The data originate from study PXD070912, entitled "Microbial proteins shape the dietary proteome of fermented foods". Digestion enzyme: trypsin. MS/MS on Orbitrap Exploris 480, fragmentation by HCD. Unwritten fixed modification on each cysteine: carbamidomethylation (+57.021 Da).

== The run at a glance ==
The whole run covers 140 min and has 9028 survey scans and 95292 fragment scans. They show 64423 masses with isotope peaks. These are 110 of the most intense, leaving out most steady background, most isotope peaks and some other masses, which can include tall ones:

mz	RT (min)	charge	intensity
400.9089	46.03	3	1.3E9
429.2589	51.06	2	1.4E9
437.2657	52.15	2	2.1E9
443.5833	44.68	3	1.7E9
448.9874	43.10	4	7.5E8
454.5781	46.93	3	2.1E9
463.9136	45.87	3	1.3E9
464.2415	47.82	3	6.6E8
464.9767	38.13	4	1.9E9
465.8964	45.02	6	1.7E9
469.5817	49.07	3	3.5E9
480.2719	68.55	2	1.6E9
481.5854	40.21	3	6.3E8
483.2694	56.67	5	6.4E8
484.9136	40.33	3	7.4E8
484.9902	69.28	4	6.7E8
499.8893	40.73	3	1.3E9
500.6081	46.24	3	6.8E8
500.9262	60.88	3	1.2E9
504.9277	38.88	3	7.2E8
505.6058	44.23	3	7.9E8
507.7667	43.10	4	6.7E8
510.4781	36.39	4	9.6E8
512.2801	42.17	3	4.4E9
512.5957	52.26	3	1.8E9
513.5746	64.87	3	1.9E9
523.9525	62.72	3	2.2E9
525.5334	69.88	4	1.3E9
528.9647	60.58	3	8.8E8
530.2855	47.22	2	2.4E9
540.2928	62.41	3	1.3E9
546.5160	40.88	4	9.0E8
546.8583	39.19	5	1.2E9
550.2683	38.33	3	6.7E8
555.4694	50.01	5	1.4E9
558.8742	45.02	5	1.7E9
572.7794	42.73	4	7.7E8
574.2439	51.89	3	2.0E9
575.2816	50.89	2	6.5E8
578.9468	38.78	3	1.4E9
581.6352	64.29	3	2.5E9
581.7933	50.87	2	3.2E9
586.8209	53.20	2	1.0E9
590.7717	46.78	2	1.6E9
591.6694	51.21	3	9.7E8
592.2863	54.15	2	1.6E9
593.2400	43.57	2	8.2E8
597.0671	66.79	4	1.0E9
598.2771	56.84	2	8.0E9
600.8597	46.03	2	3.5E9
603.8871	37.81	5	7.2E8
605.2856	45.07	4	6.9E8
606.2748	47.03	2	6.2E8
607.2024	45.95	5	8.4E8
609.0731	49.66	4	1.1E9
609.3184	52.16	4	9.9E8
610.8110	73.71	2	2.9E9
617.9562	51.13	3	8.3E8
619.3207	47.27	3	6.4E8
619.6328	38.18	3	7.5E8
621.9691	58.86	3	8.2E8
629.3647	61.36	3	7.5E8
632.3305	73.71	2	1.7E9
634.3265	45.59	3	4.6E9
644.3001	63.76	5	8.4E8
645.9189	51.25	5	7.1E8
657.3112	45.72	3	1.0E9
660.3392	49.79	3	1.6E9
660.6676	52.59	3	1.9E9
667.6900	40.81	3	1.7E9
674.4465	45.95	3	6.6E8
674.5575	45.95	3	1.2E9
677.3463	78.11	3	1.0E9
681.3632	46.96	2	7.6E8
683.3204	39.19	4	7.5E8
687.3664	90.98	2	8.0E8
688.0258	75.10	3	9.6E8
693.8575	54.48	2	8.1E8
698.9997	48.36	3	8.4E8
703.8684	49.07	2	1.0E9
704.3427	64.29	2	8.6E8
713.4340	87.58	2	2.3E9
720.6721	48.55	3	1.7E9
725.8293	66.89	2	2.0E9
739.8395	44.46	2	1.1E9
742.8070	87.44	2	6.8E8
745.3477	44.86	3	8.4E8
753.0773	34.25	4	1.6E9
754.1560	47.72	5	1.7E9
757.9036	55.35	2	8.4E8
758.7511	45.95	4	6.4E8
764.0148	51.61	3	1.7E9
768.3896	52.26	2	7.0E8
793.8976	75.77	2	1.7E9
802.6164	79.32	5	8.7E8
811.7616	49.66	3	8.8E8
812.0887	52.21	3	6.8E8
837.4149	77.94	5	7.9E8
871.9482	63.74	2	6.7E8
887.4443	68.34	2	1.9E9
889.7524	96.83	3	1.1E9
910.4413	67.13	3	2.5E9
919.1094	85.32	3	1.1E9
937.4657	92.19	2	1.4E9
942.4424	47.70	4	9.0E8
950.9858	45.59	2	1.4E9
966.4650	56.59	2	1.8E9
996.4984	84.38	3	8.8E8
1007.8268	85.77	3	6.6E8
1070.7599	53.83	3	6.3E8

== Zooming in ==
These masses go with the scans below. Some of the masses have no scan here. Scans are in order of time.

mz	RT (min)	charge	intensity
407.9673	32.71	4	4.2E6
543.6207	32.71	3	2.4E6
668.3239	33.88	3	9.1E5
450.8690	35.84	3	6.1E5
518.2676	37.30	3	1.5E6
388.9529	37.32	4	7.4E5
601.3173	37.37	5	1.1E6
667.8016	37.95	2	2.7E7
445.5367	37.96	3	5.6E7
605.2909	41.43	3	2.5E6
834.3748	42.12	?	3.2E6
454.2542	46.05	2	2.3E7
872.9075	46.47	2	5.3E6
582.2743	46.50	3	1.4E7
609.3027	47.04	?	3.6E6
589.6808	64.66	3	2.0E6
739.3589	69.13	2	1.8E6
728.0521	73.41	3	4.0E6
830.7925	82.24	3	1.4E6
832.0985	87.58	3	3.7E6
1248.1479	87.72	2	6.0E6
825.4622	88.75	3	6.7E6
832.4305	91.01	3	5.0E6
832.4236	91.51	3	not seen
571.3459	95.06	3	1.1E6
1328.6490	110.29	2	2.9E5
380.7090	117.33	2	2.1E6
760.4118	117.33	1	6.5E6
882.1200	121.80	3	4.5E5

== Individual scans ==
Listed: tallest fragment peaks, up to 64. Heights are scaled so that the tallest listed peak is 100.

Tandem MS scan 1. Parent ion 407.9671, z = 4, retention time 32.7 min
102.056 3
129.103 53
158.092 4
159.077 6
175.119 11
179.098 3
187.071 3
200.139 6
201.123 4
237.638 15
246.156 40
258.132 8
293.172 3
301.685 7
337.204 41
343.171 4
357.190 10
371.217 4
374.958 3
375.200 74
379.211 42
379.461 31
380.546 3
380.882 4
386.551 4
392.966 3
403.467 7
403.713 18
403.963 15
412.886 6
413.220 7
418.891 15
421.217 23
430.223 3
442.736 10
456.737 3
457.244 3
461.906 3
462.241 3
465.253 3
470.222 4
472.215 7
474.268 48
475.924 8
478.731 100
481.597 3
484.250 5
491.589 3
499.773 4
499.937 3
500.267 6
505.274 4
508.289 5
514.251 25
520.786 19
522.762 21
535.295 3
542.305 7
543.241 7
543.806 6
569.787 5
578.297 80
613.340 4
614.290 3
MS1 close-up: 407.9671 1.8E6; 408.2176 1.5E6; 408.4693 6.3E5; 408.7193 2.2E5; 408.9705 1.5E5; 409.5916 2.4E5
What it could be:
1. DAREAAARDAKVEAR (very strong)
Peak assignments:
102.056,imm. E
158.092,y1-NH3
159.077,a2
175.119,y1
179.098,y3-H2O 2+
187.071,b2
200.139,internal AK
237.638,y4 2+
246.156,y2
293.172,y5-NH3 2+
301.685,y5 2+
337.204,y6 2+
343.171,b3
357.190,y3-H2O
375.200,y3
379.211,y14 4+
379.461,y14 4+ isotope
386.551,y11 3+
403.467,p-H2O 4+
403.713,p-NH3 4+
403.963,p-NH3 4+ isotope
418.891,b12 3+
421.217,b8 2+
457.244,y4-NH3
461.906,b13 3+
462.241,b13 3+ isotope
470.222,b9-NH3 2+
472.215,b4
474.268,y4
478.731,b9 2+
481.597,y13 3+
499.773,y9-NH3 2+
505.274,y14 3+
508.289,y9 2+
514.251,b10 2+
535.295,y10-NH3 2+
543.806,y10 2+
569.787,b11-NH3 2+
578.297,b11 2+
614.290,b6

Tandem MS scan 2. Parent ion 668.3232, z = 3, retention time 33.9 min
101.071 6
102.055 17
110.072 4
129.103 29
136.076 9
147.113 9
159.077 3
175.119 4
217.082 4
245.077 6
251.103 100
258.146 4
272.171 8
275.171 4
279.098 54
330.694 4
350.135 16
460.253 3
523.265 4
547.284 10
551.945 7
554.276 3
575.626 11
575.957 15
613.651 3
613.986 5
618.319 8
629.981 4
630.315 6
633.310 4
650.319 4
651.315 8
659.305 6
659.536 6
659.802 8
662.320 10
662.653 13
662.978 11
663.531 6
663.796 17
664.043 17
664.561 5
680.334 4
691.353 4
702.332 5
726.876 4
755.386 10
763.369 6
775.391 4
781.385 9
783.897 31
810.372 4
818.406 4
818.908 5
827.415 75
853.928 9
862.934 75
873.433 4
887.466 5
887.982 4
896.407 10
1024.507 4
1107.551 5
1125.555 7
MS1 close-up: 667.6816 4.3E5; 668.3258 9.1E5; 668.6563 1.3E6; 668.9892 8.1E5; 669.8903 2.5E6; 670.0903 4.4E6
What it could be:
1. DYASGGAQKTKDYASGGAQK (very strong)
Peak assignments:
101.071,imm. Q
129.103,y1-H2O
136.076,imm. Y
147.113,y1
159.077,internal AS
251.103,a2
258.146,y2-NH3
275.171,y2
279.098,b2
350.135,b3
460.253,y5
547.284,y6
551.945,y17 3+
554.276,b11 2+
575.626,y18 3+
575.957,y18 3+ isotope
618.319,y7
629.981,y19 3+
630.315,y19 3+ isotope
662.320,p-H2O 3+
662.653,p-H2O 3+ isotope
691.353,y13 2+
726.876,y14 2+
755.386,y15 2+
763.369,y8-H2O
775.391,y16-NH3 2+
781.385,y8
783.897,y16 2+
818.406,y17-H2O 2+
818.908,y17-NH3 2+
827.415,y17 2+
853.928,y18-H2O 2+
862.934,y18 2+
896.407,y9
1024.507,y10
1107.551,b11
1125.555,y11

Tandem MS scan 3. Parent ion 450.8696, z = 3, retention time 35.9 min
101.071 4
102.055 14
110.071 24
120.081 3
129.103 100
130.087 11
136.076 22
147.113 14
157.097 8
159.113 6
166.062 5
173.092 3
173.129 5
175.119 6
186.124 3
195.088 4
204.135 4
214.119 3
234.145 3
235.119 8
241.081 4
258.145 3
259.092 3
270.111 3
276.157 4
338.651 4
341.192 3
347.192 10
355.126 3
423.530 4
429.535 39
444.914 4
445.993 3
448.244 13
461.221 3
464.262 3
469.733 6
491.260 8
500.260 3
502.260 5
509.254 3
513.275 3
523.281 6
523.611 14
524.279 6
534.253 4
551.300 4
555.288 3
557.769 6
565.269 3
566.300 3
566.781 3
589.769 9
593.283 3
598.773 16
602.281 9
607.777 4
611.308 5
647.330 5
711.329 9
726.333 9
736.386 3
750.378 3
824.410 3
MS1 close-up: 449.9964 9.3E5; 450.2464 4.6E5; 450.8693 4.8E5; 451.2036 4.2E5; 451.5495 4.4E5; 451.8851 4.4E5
What it could be:
1. M(+15.99)GEYKDYTAEK (very strong)
Peak assignments:
102.055,imm. E
129.103,y1-H2O
130.087,y1-NH3
136.076,imm. Y
147.113,y1
258.145,y2-H2O
270.111,b3-CH4SO
276.157,y2
347.192,y3
429.535,p-CH4SO 3+
448.244,y4
509.254,y8 2+
593.283,y5-H2O
602.281,y10 2+
611.308,y5
726.333,y6

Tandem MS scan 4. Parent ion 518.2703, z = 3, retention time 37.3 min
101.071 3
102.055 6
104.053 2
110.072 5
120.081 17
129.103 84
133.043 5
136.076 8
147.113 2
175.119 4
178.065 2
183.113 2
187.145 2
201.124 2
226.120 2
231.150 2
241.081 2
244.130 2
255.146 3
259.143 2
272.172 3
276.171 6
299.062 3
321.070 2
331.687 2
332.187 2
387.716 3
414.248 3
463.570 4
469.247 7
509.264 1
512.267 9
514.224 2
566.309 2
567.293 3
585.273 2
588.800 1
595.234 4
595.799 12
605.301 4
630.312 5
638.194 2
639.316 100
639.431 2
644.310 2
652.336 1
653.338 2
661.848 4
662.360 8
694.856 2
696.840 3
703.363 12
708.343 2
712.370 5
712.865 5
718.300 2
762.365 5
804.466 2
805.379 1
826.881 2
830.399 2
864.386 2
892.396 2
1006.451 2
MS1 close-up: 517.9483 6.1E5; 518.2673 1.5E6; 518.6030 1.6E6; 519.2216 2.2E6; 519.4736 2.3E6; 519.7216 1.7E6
What it could be:
1. FKSGFREGTEAAPR (very strong)
Peak assignments:
102.055,imm. E
120.081,imm. F
175.119,y1
255.146,y2-NH3
259.143,b2-NH3
272.172,y2
276.171,b2
414.248,y4
469.247,y13 3+
512.267,p-H2O 3+
567.293,b5
595.799,y11 2+
630.312,y12-H2O 2+
639.316,y12 2+
694.856,y13-NH3 2+
703.363,y13 2+
830.399,y8

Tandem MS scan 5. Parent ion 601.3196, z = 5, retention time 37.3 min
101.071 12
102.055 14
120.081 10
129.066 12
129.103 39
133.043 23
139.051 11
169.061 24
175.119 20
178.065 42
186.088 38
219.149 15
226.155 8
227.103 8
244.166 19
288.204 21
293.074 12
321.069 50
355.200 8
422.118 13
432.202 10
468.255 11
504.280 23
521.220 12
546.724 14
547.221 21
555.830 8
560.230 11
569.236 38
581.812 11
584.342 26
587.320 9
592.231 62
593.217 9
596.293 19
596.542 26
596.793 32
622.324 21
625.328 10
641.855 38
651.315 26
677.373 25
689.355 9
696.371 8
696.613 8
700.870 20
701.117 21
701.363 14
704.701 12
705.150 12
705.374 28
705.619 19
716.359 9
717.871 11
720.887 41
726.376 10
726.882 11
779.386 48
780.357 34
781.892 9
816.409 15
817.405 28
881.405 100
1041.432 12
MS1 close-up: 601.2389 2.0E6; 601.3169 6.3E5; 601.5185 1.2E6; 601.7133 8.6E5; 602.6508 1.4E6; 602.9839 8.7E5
What it could be:
1. GQPEKPTKPPASESQSADGPVDKDAIKPK (strong)
Peak assignments:
101.071,imm. Q
102.055,imm. E
129.103,y1-H2O
169.061,b2-NH3
186.088,b2
226.155,y2-H2O
244.166,y2
555.830,y10 2+
584.342,y11 2+
641.855,y12 2+
677.373,y13 2+
717.871,b14 2+
720.887,y14 2+
781.892,b15 2+
Probable co-eluting peptide: CCTEM(+15.99)SELR (2+), giving y1 175.119, y2 288.204, b2 321.069, b3 422.118, y4 504.280, y5 651.315, y6 780.357, y7 881.405, y8 1041.432

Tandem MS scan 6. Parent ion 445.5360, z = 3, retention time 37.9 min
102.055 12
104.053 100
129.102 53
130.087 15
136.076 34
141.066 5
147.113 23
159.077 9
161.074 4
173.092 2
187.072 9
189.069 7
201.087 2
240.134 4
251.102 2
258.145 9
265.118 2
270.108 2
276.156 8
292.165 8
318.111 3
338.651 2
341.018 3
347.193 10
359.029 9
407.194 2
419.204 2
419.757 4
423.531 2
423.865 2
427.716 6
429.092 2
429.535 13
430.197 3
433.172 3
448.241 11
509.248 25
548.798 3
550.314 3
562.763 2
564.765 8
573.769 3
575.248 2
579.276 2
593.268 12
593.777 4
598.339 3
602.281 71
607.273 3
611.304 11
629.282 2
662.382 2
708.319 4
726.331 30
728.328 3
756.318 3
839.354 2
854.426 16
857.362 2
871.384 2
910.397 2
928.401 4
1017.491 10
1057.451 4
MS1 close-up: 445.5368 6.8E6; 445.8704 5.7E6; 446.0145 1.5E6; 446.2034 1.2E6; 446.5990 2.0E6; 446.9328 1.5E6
Against scan 3, this peptide measures about 16.00 Da lighter. The peaks in common include scan 3's y1, y2, y3, y4, y5, y6, y8 2+ and y10 2+.
What it could be:
1. MGEYKDYTAEK (very strong)
Peak assignments:
102.055,imm. E
104.053,imm. M
129.102,y1-H2O
130.087,y1-NH3
136.076,imm. Y
147.113,y1
159.077,internal GE-CO
161.074,a2
173.092,internal TA
187.072,internal GE
189.069,b2
201.087,internal AE
258.145,y2-H2O
265.118,internal YT
276.156,y2
292.165,internal YK
318.111,b3
347.193,y3
407.194,internal YKD
419.204,y7-NH3 2+
427.716,y7 2+
448.241,y4
509.248,y8 2+
564.765,y9-H2O 2+
573.769,y9 2+
602.281,y10 2+
611.304,y5
708.319,y6-H2O
726.331,y6
854.426,y7
1017.491,y8

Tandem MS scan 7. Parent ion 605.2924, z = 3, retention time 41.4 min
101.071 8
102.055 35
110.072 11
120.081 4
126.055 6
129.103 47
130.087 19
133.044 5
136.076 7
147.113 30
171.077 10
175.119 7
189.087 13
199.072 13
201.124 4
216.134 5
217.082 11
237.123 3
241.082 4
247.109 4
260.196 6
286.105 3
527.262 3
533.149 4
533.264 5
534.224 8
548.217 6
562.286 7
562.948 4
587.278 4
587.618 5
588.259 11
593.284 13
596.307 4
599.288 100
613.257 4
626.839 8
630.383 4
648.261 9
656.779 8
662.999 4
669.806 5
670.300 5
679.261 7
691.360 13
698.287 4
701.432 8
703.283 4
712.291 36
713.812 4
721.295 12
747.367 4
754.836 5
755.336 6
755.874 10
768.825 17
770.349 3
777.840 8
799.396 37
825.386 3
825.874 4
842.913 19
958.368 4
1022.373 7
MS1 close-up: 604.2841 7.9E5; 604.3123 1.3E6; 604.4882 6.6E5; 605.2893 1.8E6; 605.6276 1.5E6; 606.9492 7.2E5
What it could be:
1. ESSEEEREHAEQLIK (very strong)
Peak assignments:
101.071,imm. Q
102.055,a1
110.072,imm. H
129.103,y1-H2O
130.087,y1-NH3
147.113,y1
189.087,a2
199.072,b2-H2O
217.082,b2
260.196,y2
286.105,b3-H2O
533.264,y13 3+
548.217,b9-H2O 2+
599.288,p-H2O 3+
626.839,y10 2+
630.383,y5
648.261,b11-H2O 2+
691.360,y11 2+
712.291,b12-H2O 2+
721.295,b12 2+
747.367,y12-NH3 2+
755.874,y12 2+
768.825,b13-H2O 2+
777.840,b13 2+
799.396,y13 2+
825.874,b14-NH3 2+
842.913,y14 2+
958.368,b8-H2O

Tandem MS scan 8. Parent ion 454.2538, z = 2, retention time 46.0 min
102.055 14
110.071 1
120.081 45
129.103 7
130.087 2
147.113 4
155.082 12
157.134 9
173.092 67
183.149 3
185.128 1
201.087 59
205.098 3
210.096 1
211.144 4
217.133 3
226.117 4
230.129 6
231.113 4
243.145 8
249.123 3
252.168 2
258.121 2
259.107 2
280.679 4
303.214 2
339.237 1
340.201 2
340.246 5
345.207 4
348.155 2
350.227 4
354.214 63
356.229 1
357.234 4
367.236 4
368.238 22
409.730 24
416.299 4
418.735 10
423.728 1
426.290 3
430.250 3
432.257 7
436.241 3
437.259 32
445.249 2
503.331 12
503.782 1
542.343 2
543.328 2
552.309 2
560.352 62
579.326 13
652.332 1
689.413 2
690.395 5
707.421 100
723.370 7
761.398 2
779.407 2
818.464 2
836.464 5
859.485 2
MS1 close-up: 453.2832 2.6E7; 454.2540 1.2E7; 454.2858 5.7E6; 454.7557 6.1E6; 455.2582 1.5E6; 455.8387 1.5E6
What it could be:
1. AEFGSLRK (very strong)
Peak assignments:
102.055,imm. E
120.081,imm. F
129.103,y1-H2O
130.087,y1-NH3
147.113,y1
173.092,a2
201.087,b2
205.098,internal FG
252.168,y4 2+
280.679,y5 2+
303.214,y2
345.207,y6-H2O 2+
348.155,b3
354.214,y6 2+
409.730,y7-H2O 2+
416.299,y3
418.735,y7 2+
445.249,p-H2O 2+
503.331,y4
542.343,y5-H2O
543.328,y5-NH3
560.352,y5
689.413,y6-H2O
690.395,y6-NH3
707.421,y6
761.398,b7
836.464,y7

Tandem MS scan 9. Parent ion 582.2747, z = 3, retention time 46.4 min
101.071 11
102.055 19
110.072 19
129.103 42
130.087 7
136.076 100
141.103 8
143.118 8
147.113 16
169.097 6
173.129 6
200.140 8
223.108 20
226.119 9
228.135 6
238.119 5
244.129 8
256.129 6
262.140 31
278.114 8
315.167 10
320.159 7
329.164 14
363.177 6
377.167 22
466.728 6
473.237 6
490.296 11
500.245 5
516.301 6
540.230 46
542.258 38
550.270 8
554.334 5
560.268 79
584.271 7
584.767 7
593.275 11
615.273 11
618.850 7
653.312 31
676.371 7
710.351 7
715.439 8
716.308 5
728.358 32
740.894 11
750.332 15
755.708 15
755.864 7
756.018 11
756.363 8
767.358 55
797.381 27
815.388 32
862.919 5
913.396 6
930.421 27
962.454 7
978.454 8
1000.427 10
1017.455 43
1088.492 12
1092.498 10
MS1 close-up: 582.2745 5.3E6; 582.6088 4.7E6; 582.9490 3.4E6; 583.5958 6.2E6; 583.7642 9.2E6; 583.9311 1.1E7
What it could be:
1. KDTAGSPASYNLYDDK (very strong)
Peak assignments:
129.103,y1-H2O
130.087,y1-NH3
136.076,imm. Y
141.103,internal PA-CO
147.113,y1
169.097,internal PA
200.140,internal NL-CO
226.119,b2-H2O
228.135,internal NL
238.119,internal SPA-H2O
244.129,b2
256.129,internal SPA
262.140,y2
278.114,internal YN
320.159,b7-H2O 2+
329.164,b7 2+
377.167,y3
473.237,b5
540.230,y4
542.258,b6-H2O
560.268,b6
584.271,y10-H2O 2+
584.767,y10-NH3 2+
593.275,y10 2+
653.312,y5
710.351,b8-H2O
728.358,b8
750.332,y6-NH3
767.358,y6
797.381,b9-H2O
815.388,b9
913.396,y7-NH3
930.421,y7
978.454,b10
1000.427,y8-NH3
1017.455,y8
1088.492,y9
1092.498,b11

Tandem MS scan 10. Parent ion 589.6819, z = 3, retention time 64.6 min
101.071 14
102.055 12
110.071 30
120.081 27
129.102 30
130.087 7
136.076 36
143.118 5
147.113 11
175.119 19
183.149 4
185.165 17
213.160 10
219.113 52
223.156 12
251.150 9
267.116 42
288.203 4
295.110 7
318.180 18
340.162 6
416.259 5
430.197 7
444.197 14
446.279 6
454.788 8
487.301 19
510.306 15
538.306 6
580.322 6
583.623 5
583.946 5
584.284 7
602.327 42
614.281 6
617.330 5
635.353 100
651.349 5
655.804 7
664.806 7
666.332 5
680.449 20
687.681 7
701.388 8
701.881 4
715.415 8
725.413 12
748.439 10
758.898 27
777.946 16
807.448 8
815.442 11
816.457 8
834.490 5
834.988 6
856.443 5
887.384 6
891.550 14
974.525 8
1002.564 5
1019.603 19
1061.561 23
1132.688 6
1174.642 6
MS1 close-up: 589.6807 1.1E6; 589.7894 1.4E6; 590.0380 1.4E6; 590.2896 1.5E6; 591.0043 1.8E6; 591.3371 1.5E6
What it could be:
1. VLTRPLPNQLPTVYR (very strong)
Peak assignments:
101.071,imm. Q
136.076,imm. Y
175.119,y1
185.165,a2
213.160,b2
318.180,y5 2+
340.162,internal PNQ
446.279,b8 2+
510.306,b9 2+
538.306,y4
635.353,y5
651.349,internal PNQLPT
680.449,b6
748.439,y6
777.946,y13 2+
834.490,y14 2+
834.988,y14 2+ isotope
891.550,b8
1019.603,b9
1132.688,b10

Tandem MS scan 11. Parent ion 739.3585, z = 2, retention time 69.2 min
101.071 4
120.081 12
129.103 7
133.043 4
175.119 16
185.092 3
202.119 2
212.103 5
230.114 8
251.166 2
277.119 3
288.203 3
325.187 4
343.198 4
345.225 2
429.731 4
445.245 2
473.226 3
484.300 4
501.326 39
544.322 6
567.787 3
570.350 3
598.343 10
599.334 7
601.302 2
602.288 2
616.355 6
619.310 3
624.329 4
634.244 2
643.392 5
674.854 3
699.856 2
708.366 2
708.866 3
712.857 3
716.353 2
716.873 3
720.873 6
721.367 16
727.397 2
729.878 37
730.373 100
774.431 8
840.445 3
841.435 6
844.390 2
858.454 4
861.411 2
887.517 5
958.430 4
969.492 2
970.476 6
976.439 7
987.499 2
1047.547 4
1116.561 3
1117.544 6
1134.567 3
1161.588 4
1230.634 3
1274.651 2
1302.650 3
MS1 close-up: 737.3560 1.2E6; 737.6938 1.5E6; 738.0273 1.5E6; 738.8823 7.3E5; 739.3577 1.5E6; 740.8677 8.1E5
What it could be:
1. GVCNCLMVAAGAVR (strong)
Peak assignments:
129.103,a2
133.043,imm. C(cam)
175.119,y1
345.225,y3
544.322,y6
643.392,y7
774.431,y8
887.517,y9
1047.547,y10
1161.588,y11

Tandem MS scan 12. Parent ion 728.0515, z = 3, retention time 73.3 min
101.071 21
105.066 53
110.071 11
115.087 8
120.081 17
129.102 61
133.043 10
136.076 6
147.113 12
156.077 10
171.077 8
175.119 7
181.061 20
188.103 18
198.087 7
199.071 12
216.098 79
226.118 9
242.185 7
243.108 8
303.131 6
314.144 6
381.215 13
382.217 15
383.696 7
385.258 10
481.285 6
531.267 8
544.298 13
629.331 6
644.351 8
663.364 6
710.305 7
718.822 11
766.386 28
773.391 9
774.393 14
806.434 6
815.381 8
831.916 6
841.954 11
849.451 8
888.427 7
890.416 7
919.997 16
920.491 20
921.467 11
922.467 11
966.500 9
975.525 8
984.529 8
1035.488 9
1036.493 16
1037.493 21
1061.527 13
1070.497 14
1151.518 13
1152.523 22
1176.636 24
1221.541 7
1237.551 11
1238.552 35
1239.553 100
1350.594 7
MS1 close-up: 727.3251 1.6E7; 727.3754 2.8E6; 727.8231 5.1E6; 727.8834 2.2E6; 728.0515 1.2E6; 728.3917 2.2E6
What it could be:
1. NTQGVAGLGHAPISLPNQLASH (strong)
Peak assignments:
101.071,imm. Q
110.071,imm. H
156.077,y1
188.103,a2
198.087,b2-H2O
199.071,b2-NH3
216.098,b2
243.108,y2
314.144,y3
383.696,y7 2+
766.386,y7
806.434,y16 2+
841.954,y17 2+
919.997,y19 2+
920.491,y19 2+ isotope
966.500,y9
1176.636,y11

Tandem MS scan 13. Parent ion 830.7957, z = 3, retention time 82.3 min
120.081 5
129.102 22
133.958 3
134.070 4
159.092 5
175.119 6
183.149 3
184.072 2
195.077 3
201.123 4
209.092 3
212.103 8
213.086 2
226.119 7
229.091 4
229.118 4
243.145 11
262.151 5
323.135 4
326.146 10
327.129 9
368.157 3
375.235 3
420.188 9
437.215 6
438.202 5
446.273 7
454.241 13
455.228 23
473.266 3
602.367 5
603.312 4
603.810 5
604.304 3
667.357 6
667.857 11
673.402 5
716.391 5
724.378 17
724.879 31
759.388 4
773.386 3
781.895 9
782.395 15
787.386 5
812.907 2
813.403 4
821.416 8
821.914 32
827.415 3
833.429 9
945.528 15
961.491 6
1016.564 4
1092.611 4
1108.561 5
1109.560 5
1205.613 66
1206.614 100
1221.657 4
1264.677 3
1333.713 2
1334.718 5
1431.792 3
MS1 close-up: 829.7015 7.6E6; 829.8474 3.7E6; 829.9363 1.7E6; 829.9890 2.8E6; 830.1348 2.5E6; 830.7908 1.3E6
What it could be:
1. VETGVLKPGM(+15.99)VVTFAPTGLTTEVK (weak)
Peak assignments:
120.081,imm. F
129.102,y1-H2O
201.123,a2
229.118,b2
473.266,y9 2+
945.528,y9
1016.564,y10
1264.677,y12

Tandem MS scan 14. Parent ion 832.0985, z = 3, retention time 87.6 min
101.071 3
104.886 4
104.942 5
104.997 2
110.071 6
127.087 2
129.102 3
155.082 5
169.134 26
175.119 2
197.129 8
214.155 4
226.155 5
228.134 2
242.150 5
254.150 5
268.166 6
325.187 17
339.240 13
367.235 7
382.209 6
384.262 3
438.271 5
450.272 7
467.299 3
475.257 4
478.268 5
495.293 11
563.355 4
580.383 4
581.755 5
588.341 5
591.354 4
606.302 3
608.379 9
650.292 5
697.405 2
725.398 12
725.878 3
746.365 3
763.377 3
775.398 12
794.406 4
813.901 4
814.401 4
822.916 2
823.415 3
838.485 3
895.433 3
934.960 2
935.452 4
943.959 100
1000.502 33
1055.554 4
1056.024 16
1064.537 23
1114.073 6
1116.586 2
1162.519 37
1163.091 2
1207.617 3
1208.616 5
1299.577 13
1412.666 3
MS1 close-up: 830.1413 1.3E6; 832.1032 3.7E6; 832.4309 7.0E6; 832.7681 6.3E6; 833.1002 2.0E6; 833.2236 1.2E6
What it could be:
1. LGPVQLPYTLLHPNSEEGLTCR (very strong)
Peak assignments:
101.071,imm. Q
110.071,imm. H
127.087,internal GP-CO
155.082,internal GP
169.134,internal PV-CO
175.119,y1
197.129,internal PV
214.155,internal QL-CO
228.134,internal VQ
242.150,internal QL
254.150,internal GPV
268.166,b3
325.187,internal PVQ
339.240,a4
367.235,b4
382.209,internal GPVQ
438.271,internal PVQL
467.299,a5
475.257,internal LPYT
478.268,b5-NH3
495.293,b5
580.383,a6
588.341,internal PYTLL
591.354,b6-NH3
606.302,y5
608.379,b6
650.292,y11 2+
725.398,internal PYTLLH
763.377,y13 2+
775.398,y20 3+
794.406,y21 3+
813.901,y14 2+
814.401,y14 2+ isotope
895.433,y15 2+
934.960,y16-H2O 2+
935.452,y16-NH3 2+
943.959,y16 2+
1000.502,y17 2+
1056.024,y18-NH3 2+
1064.537,y18 2+
1114.073,y19 2+
1162.519,y10
1299.577,y11
1412.666,y12

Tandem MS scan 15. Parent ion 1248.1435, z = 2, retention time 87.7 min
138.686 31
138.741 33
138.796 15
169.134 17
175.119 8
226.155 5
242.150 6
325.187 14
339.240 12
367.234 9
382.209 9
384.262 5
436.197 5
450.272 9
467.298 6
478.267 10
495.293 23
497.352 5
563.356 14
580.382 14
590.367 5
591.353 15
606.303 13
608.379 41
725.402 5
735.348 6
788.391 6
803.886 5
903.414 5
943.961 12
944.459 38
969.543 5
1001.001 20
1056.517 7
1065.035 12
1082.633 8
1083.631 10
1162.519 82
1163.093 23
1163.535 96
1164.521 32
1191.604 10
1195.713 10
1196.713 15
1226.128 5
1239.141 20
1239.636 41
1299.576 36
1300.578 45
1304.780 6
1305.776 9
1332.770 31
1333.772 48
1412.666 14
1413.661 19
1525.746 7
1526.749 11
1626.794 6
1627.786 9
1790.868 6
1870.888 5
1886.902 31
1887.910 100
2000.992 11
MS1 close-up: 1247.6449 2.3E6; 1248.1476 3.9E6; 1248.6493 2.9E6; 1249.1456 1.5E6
What it could be: none found

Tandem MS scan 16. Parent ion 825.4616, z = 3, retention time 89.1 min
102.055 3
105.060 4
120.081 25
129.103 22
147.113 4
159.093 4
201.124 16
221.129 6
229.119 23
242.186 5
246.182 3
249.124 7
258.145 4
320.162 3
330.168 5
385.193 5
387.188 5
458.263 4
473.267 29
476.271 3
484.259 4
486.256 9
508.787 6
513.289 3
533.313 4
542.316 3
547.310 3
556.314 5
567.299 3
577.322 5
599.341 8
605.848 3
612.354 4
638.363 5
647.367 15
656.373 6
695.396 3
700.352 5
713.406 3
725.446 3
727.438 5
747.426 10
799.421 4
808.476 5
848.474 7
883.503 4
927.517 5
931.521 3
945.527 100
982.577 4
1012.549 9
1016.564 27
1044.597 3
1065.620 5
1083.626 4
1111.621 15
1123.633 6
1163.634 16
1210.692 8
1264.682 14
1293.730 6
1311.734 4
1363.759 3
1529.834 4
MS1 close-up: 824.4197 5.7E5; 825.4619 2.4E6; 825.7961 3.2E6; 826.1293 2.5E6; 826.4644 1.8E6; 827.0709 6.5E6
What it could be:
1. VETGVLKPGMVVTFAPTGLTTEVK (very strong)
Peak assignments:
102.055,imm. E
120.081,imm. F
129.103,y1-H2O
147.113,y1
201.124,a2
221.129,internal TF-CO
229.119,b2
242.186,internal LK
246.182,y2
249.124,internal TF
258.145,internal TGV
320.162,internal TFA
330.168,b3
385.193,internal PGMV
387.188,b4
458.263,y4-H2O
473.267,y9 2+
476.271,y4
484.259,internal PGMVV
486.256,b5
508.787,y10 2+
547.310,b11-H2O 2+
556.314,b11 2+
577.322,y5
599.341,b6
605.848,b12 2+
647.367,b13-H2O 2+
656.373,b13 2+
727.438,b7
747.426,y7
848.474,y8
927.517,y9-H2O
945.527,y9
1012.549,b10
1016.564,y10
1044.597,y20 2+
1083.626,a11
1111.621,b11
1123.633,y22 2+
1163.634,y11
1210.692,b12
1264.682,y12
1293.730,b13-H2O
1311.734,b13
1363.759,y13
1529.834,b15

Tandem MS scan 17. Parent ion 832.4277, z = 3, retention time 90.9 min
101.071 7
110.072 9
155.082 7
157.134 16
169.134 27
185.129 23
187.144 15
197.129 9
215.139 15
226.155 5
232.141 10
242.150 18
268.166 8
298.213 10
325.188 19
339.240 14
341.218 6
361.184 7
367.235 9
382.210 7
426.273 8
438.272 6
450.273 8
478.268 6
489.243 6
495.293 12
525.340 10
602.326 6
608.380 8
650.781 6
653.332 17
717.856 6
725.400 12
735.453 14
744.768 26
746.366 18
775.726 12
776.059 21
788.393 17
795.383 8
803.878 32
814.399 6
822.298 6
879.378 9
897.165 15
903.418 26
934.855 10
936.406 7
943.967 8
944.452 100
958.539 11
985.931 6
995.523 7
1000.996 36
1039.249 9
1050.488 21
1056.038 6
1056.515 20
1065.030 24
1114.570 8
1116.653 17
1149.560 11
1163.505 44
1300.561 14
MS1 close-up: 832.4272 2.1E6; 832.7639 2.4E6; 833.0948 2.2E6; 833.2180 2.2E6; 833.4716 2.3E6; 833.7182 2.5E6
Relative to scan 14, the neutral mass is about 0.99 Da heavier. Recurring here: that scan's b3, b4, b5 and b6. Shifted by that mass, divided by the ion's charge: that scan's y10 to 1163.505, y11 to 1300.561, y11 2+ to 650.781, y14 2+ to 814.399, y16 2+ to 944.452.
What it could be:
1. LGPVQLPYTLLHPN(+0.98)SEEGLTCR (moderate)
Peak assignments:
101.071,imm. Q
110.072,imm. H
268.166,b3
325.188,internal PVQ
339.240,a4
341.218,internal VQL
367.235,b4
382.210,internal GPVQ
438.272,internal PVQL
478.268,b5-NH3
495.293,b5
608.380,b6
650.781,y11 2+
725.400,internal PYTLLH
775.726,y20 3+
776.059,y20 3+ isotope
814.399,y14 2+
944.452,y16 2+
1000.996,y17 2+
1056.515,y18-NH3 2+
1065.030,y18 2+
1114.570,y19 2+
1163.505,y10
1300.561,y11

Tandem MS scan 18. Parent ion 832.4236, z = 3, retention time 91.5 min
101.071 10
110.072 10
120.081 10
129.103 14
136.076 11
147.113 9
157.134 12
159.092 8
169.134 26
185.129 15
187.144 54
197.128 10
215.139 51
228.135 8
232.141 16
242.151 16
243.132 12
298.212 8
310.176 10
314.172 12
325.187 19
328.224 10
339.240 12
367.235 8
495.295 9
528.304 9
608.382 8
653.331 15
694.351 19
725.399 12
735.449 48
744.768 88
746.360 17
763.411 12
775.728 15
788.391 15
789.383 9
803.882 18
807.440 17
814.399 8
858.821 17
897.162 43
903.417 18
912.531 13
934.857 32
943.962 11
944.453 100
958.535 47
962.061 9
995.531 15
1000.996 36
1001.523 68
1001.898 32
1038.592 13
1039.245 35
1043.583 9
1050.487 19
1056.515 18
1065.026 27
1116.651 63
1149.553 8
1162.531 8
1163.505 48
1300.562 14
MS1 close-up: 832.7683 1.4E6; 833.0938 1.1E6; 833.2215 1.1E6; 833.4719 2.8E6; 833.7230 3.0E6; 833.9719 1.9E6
Compared with scan 14, the neutral mass is about 0.98 Da heavier. Shared peaks include that scan's b4, b5 and b6. Shifted by that mass, divided by the ion's charge: scan 14's y10 to 1163.505, y11 to 1300.562, y14 2+ to 814.399, y16 2+ to 944.453, y17 2+ to 1000.996.
What it could be:
1. LGPVQLPYTLLHPN(+0.98)SEEGLTCR (moderate)
Peak assignments:
101.071,imm. Q
110.072,imm. H
136.076,imm. Y
325.187,internal PVQ
328.224,internal TLL
339.240,a4
367.235,b4
495.295,b5
608.382,b6
725.399,internal PYTLLH
775.728,y20 3+
807.440,b15-H2O 2+
814.399,y14 2+
944.453,y16 2+
1000.996,y17 2+
1056.515,y18-NH3 2+
1065.026,y18 2+
1163.505,y10
1300.562,y11

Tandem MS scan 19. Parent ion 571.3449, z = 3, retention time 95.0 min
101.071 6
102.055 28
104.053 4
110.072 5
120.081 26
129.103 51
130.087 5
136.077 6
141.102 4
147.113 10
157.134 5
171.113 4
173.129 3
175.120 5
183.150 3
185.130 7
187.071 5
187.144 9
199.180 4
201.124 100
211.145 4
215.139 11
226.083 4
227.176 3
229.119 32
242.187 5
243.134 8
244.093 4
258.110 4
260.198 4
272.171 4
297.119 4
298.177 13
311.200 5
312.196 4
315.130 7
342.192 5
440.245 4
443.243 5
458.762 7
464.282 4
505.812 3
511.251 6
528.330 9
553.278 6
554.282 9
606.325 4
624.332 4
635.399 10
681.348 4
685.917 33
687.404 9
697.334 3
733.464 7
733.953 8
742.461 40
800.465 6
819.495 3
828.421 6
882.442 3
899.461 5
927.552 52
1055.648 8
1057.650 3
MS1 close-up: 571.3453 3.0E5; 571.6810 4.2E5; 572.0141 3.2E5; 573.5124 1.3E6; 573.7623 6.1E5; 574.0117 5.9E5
What it could be:
1. DILTTIKPELLQSLK (very strong)
Peak assignments:
101.071,imm. Q
102.055,imm. E
129.103,y1-H2O
130.087,y1-NH3
147.113,y1
187.144,internal LT-CO
199.180,internal IL-CO
201.124,a2
215.139,internal LT
227.176,internal IL
229.119,b2
242.187,y2-H2O
243.134,internal EL
260.198,y2
464.282,y8 2+
528.330,y9 2+
635.399,y11 2+
685.917,y12 2+
733.464,y13-H2O 2+
733.953,y13-NH3 2+
742.461,y13 2+
927.552,y8
1055.648,y9

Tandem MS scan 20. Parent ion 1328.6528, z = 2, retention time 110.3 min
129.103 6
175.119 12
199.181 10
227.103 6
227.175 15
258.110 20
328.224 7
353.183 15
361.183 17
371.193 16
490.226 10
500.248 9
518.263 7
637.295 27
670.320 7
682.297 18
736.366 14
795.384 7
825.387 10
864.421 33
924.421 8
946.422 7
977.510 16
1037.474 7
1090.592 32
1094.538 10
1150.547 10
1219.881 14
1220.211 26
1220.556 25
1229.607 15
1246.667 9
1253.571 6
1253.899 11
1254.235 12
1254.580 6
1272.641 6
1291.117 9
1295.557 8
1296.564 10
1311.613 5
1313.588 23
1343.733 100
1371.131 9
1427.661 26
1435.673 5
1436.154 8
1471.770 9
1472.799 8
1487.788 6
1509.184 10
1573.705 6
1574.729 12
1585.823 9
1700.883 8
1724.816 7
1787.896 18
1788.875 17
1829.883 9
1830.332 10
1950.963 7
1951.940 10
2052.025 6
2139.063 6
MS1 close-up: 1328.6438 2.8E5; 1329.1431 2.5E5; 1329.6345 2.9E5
What it could be:
1. EQIFSTYSDNQPGVLIQVFEGER (very strong)
Peak assignments:
175.119,y1
199.181,internal LI-CO
227.175,internal LI
258.110,b2
353.183,b3-H2O
361.183,y3
371.193,b3
490.226,y4
500.248,b4-H2O
518.263,b4
637.295,y5
736.366,y6
864.421,y7
977.510,y8
1090.592,y9
1246.667,y11
1295.557,b11-H2O
1296.564,b11-H2O isotope
1343.733,y12
1585.823,y14
1700.883,y15
1787.896,y16
1950.963,y17
2052.025,y18
2139.063,y19

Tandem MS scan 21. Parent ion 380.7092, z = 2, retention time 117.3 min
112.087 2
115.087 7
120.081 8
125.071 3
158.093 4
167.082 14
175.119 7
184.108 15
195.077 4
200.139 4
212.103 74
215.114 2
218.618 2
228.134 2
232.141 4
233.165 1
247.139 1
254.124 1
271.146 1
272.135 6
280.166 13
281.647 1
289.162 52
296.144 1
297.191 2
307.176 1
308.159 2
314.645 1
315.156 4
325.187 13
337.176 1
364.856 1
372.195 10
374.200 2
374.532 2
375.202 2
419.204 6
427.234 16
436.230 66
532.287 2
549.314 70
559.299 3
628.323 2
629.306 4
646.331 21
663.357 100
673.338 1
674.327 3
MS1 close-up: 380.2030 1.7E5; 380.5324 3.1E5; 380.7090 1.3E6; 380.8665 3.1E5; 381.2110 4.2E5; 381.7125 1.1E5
What it could be:
1. PNLFGGR (strong)
Peak assignments:
112.087,imm. R-NH3
120.081,imm. F
158.093,y1-NH3
175.119,y1
184.108,a2
195.077,b2-NH3
200.139,internal NL-CO
212.103,b2
215.114,y2-NH3
218.618,y4 2+
228.134,internal NL
232.141,y2
272.135,y3-NH3
289.162,y3
297.191,a3
307.176,b3-H2O
308.159,b3-NH3
325.187,b3
372.195,p-NH3 2+
375.202,internal NLF
419.204,y4-NH3
436.230,y4
532.287,y5-NH3
549.314,y5
646.331,y6-NH3
663.357,y6

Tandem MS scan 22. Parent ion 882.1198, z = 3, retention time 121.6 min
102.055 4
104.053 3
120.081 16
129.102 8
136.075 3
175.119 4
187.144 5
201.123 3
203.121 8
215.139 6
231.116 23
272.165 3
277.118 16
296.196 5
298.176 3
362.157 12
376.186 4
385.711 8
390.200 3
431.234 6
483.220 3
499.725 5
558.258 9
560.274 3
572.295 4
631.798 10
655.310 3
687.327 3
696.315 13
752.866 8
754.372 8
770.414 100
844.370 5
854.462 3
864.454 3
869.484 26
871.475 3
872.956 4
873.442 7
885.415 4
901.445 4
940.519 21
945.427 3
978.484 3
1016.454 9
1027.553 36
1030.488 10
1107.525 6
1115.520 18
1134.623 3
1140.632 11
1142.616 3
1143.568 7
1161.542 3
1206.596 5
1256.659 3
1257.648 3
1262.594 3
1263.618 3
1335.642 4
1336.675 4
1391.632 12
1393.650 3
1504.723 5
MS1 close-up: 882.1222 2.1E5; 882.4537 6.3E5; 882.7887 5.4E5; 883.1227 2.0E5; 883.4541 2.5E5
What it could be:
1. MVMPGDNVTAVFELISAVPLEAGQR (very strong)
Peak assignments:
102.055,imm. E
104.053,imm. M
120.081,imm. F
175.119,y1
201.123,internal VT
203.121,a2
231.116,b2
277.118,internal FE
362.157,b3
376.186,internal VFE
385.711,y7 2+
390.200,internal FEL
431.234,y4
483.220,internal PGDNV
560.274,y5
770.414,y7
844.370,b8
869.484,y8
940.519,y9
945.427,b9
1016.454,b10
1027.553,y10
1115.520,b11
1140.632,y11
1262.594,b12
1391.632,b13
1504.723,b14

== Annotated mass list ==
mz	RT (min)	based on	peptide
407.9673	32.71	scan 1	DAREAAARDAKVEAR
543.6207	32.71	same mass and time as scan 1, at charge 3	DAREAAARDAKVEAR
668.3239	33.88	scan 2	DYASGGAQKTKDYASGGAQK
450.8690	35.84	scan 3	M(+15.99)GEYKDYTAEK
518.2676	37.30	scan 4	FKSGFREGTEAAPR
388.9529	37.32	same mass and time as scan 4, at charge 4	FKSGFREGTEAAPR
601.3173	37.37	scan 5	GQPEKPTKPPASESQSADGPVDKDAIKPK
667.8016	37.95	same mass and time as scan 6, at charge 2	MGEYKDYTAEK
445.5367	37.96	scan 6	MGEYKDYTAEK
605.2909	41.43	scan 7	ESSEEEREHAEQLIK
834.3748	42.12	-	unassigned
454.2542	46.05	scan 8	AEFGSLRK
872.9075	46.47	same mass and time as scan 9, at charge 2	KDTAGSPASYNLYDDK
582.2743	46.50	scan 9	KDTAGSPASYNLYDDK
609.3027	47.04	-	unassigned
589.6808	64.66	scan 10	VLTRPLPNQLPTVYR
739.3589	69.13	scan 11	GVCNCLMVAAGAVR
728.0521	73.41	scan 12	NTQGVAGLGHAPISLPNQLASH
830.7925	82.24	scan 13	VETGVLKPGM(+15.99)VVTFAPTGLTTEVK (uncertain)
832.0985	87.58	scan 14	LGPVQLPYTLLHPNSEEGLTCR
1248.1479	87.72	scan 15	unassigned
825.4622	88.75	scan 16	VETGVLKPGMVVTFAPTGLTTEVK
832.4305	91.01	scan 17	LGPVQLPYTLLHPN(+0.98)SEEGLTCR (uncertain)
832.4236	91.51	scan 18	LGPVQLPYTLLHPN(+0.98)SEEGLTCR (uncertain)
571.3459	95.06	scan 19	DILTTIKPELLQSLK
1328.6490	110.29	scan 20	EQIFSTYSDNQPGVLIQVFEGER
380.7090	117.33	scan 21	PNLFGGR
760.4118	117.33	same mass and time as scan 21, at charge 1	PNLFGGR
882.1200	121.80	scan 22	MVMPGDNVTAVFELISAVPLEAGQR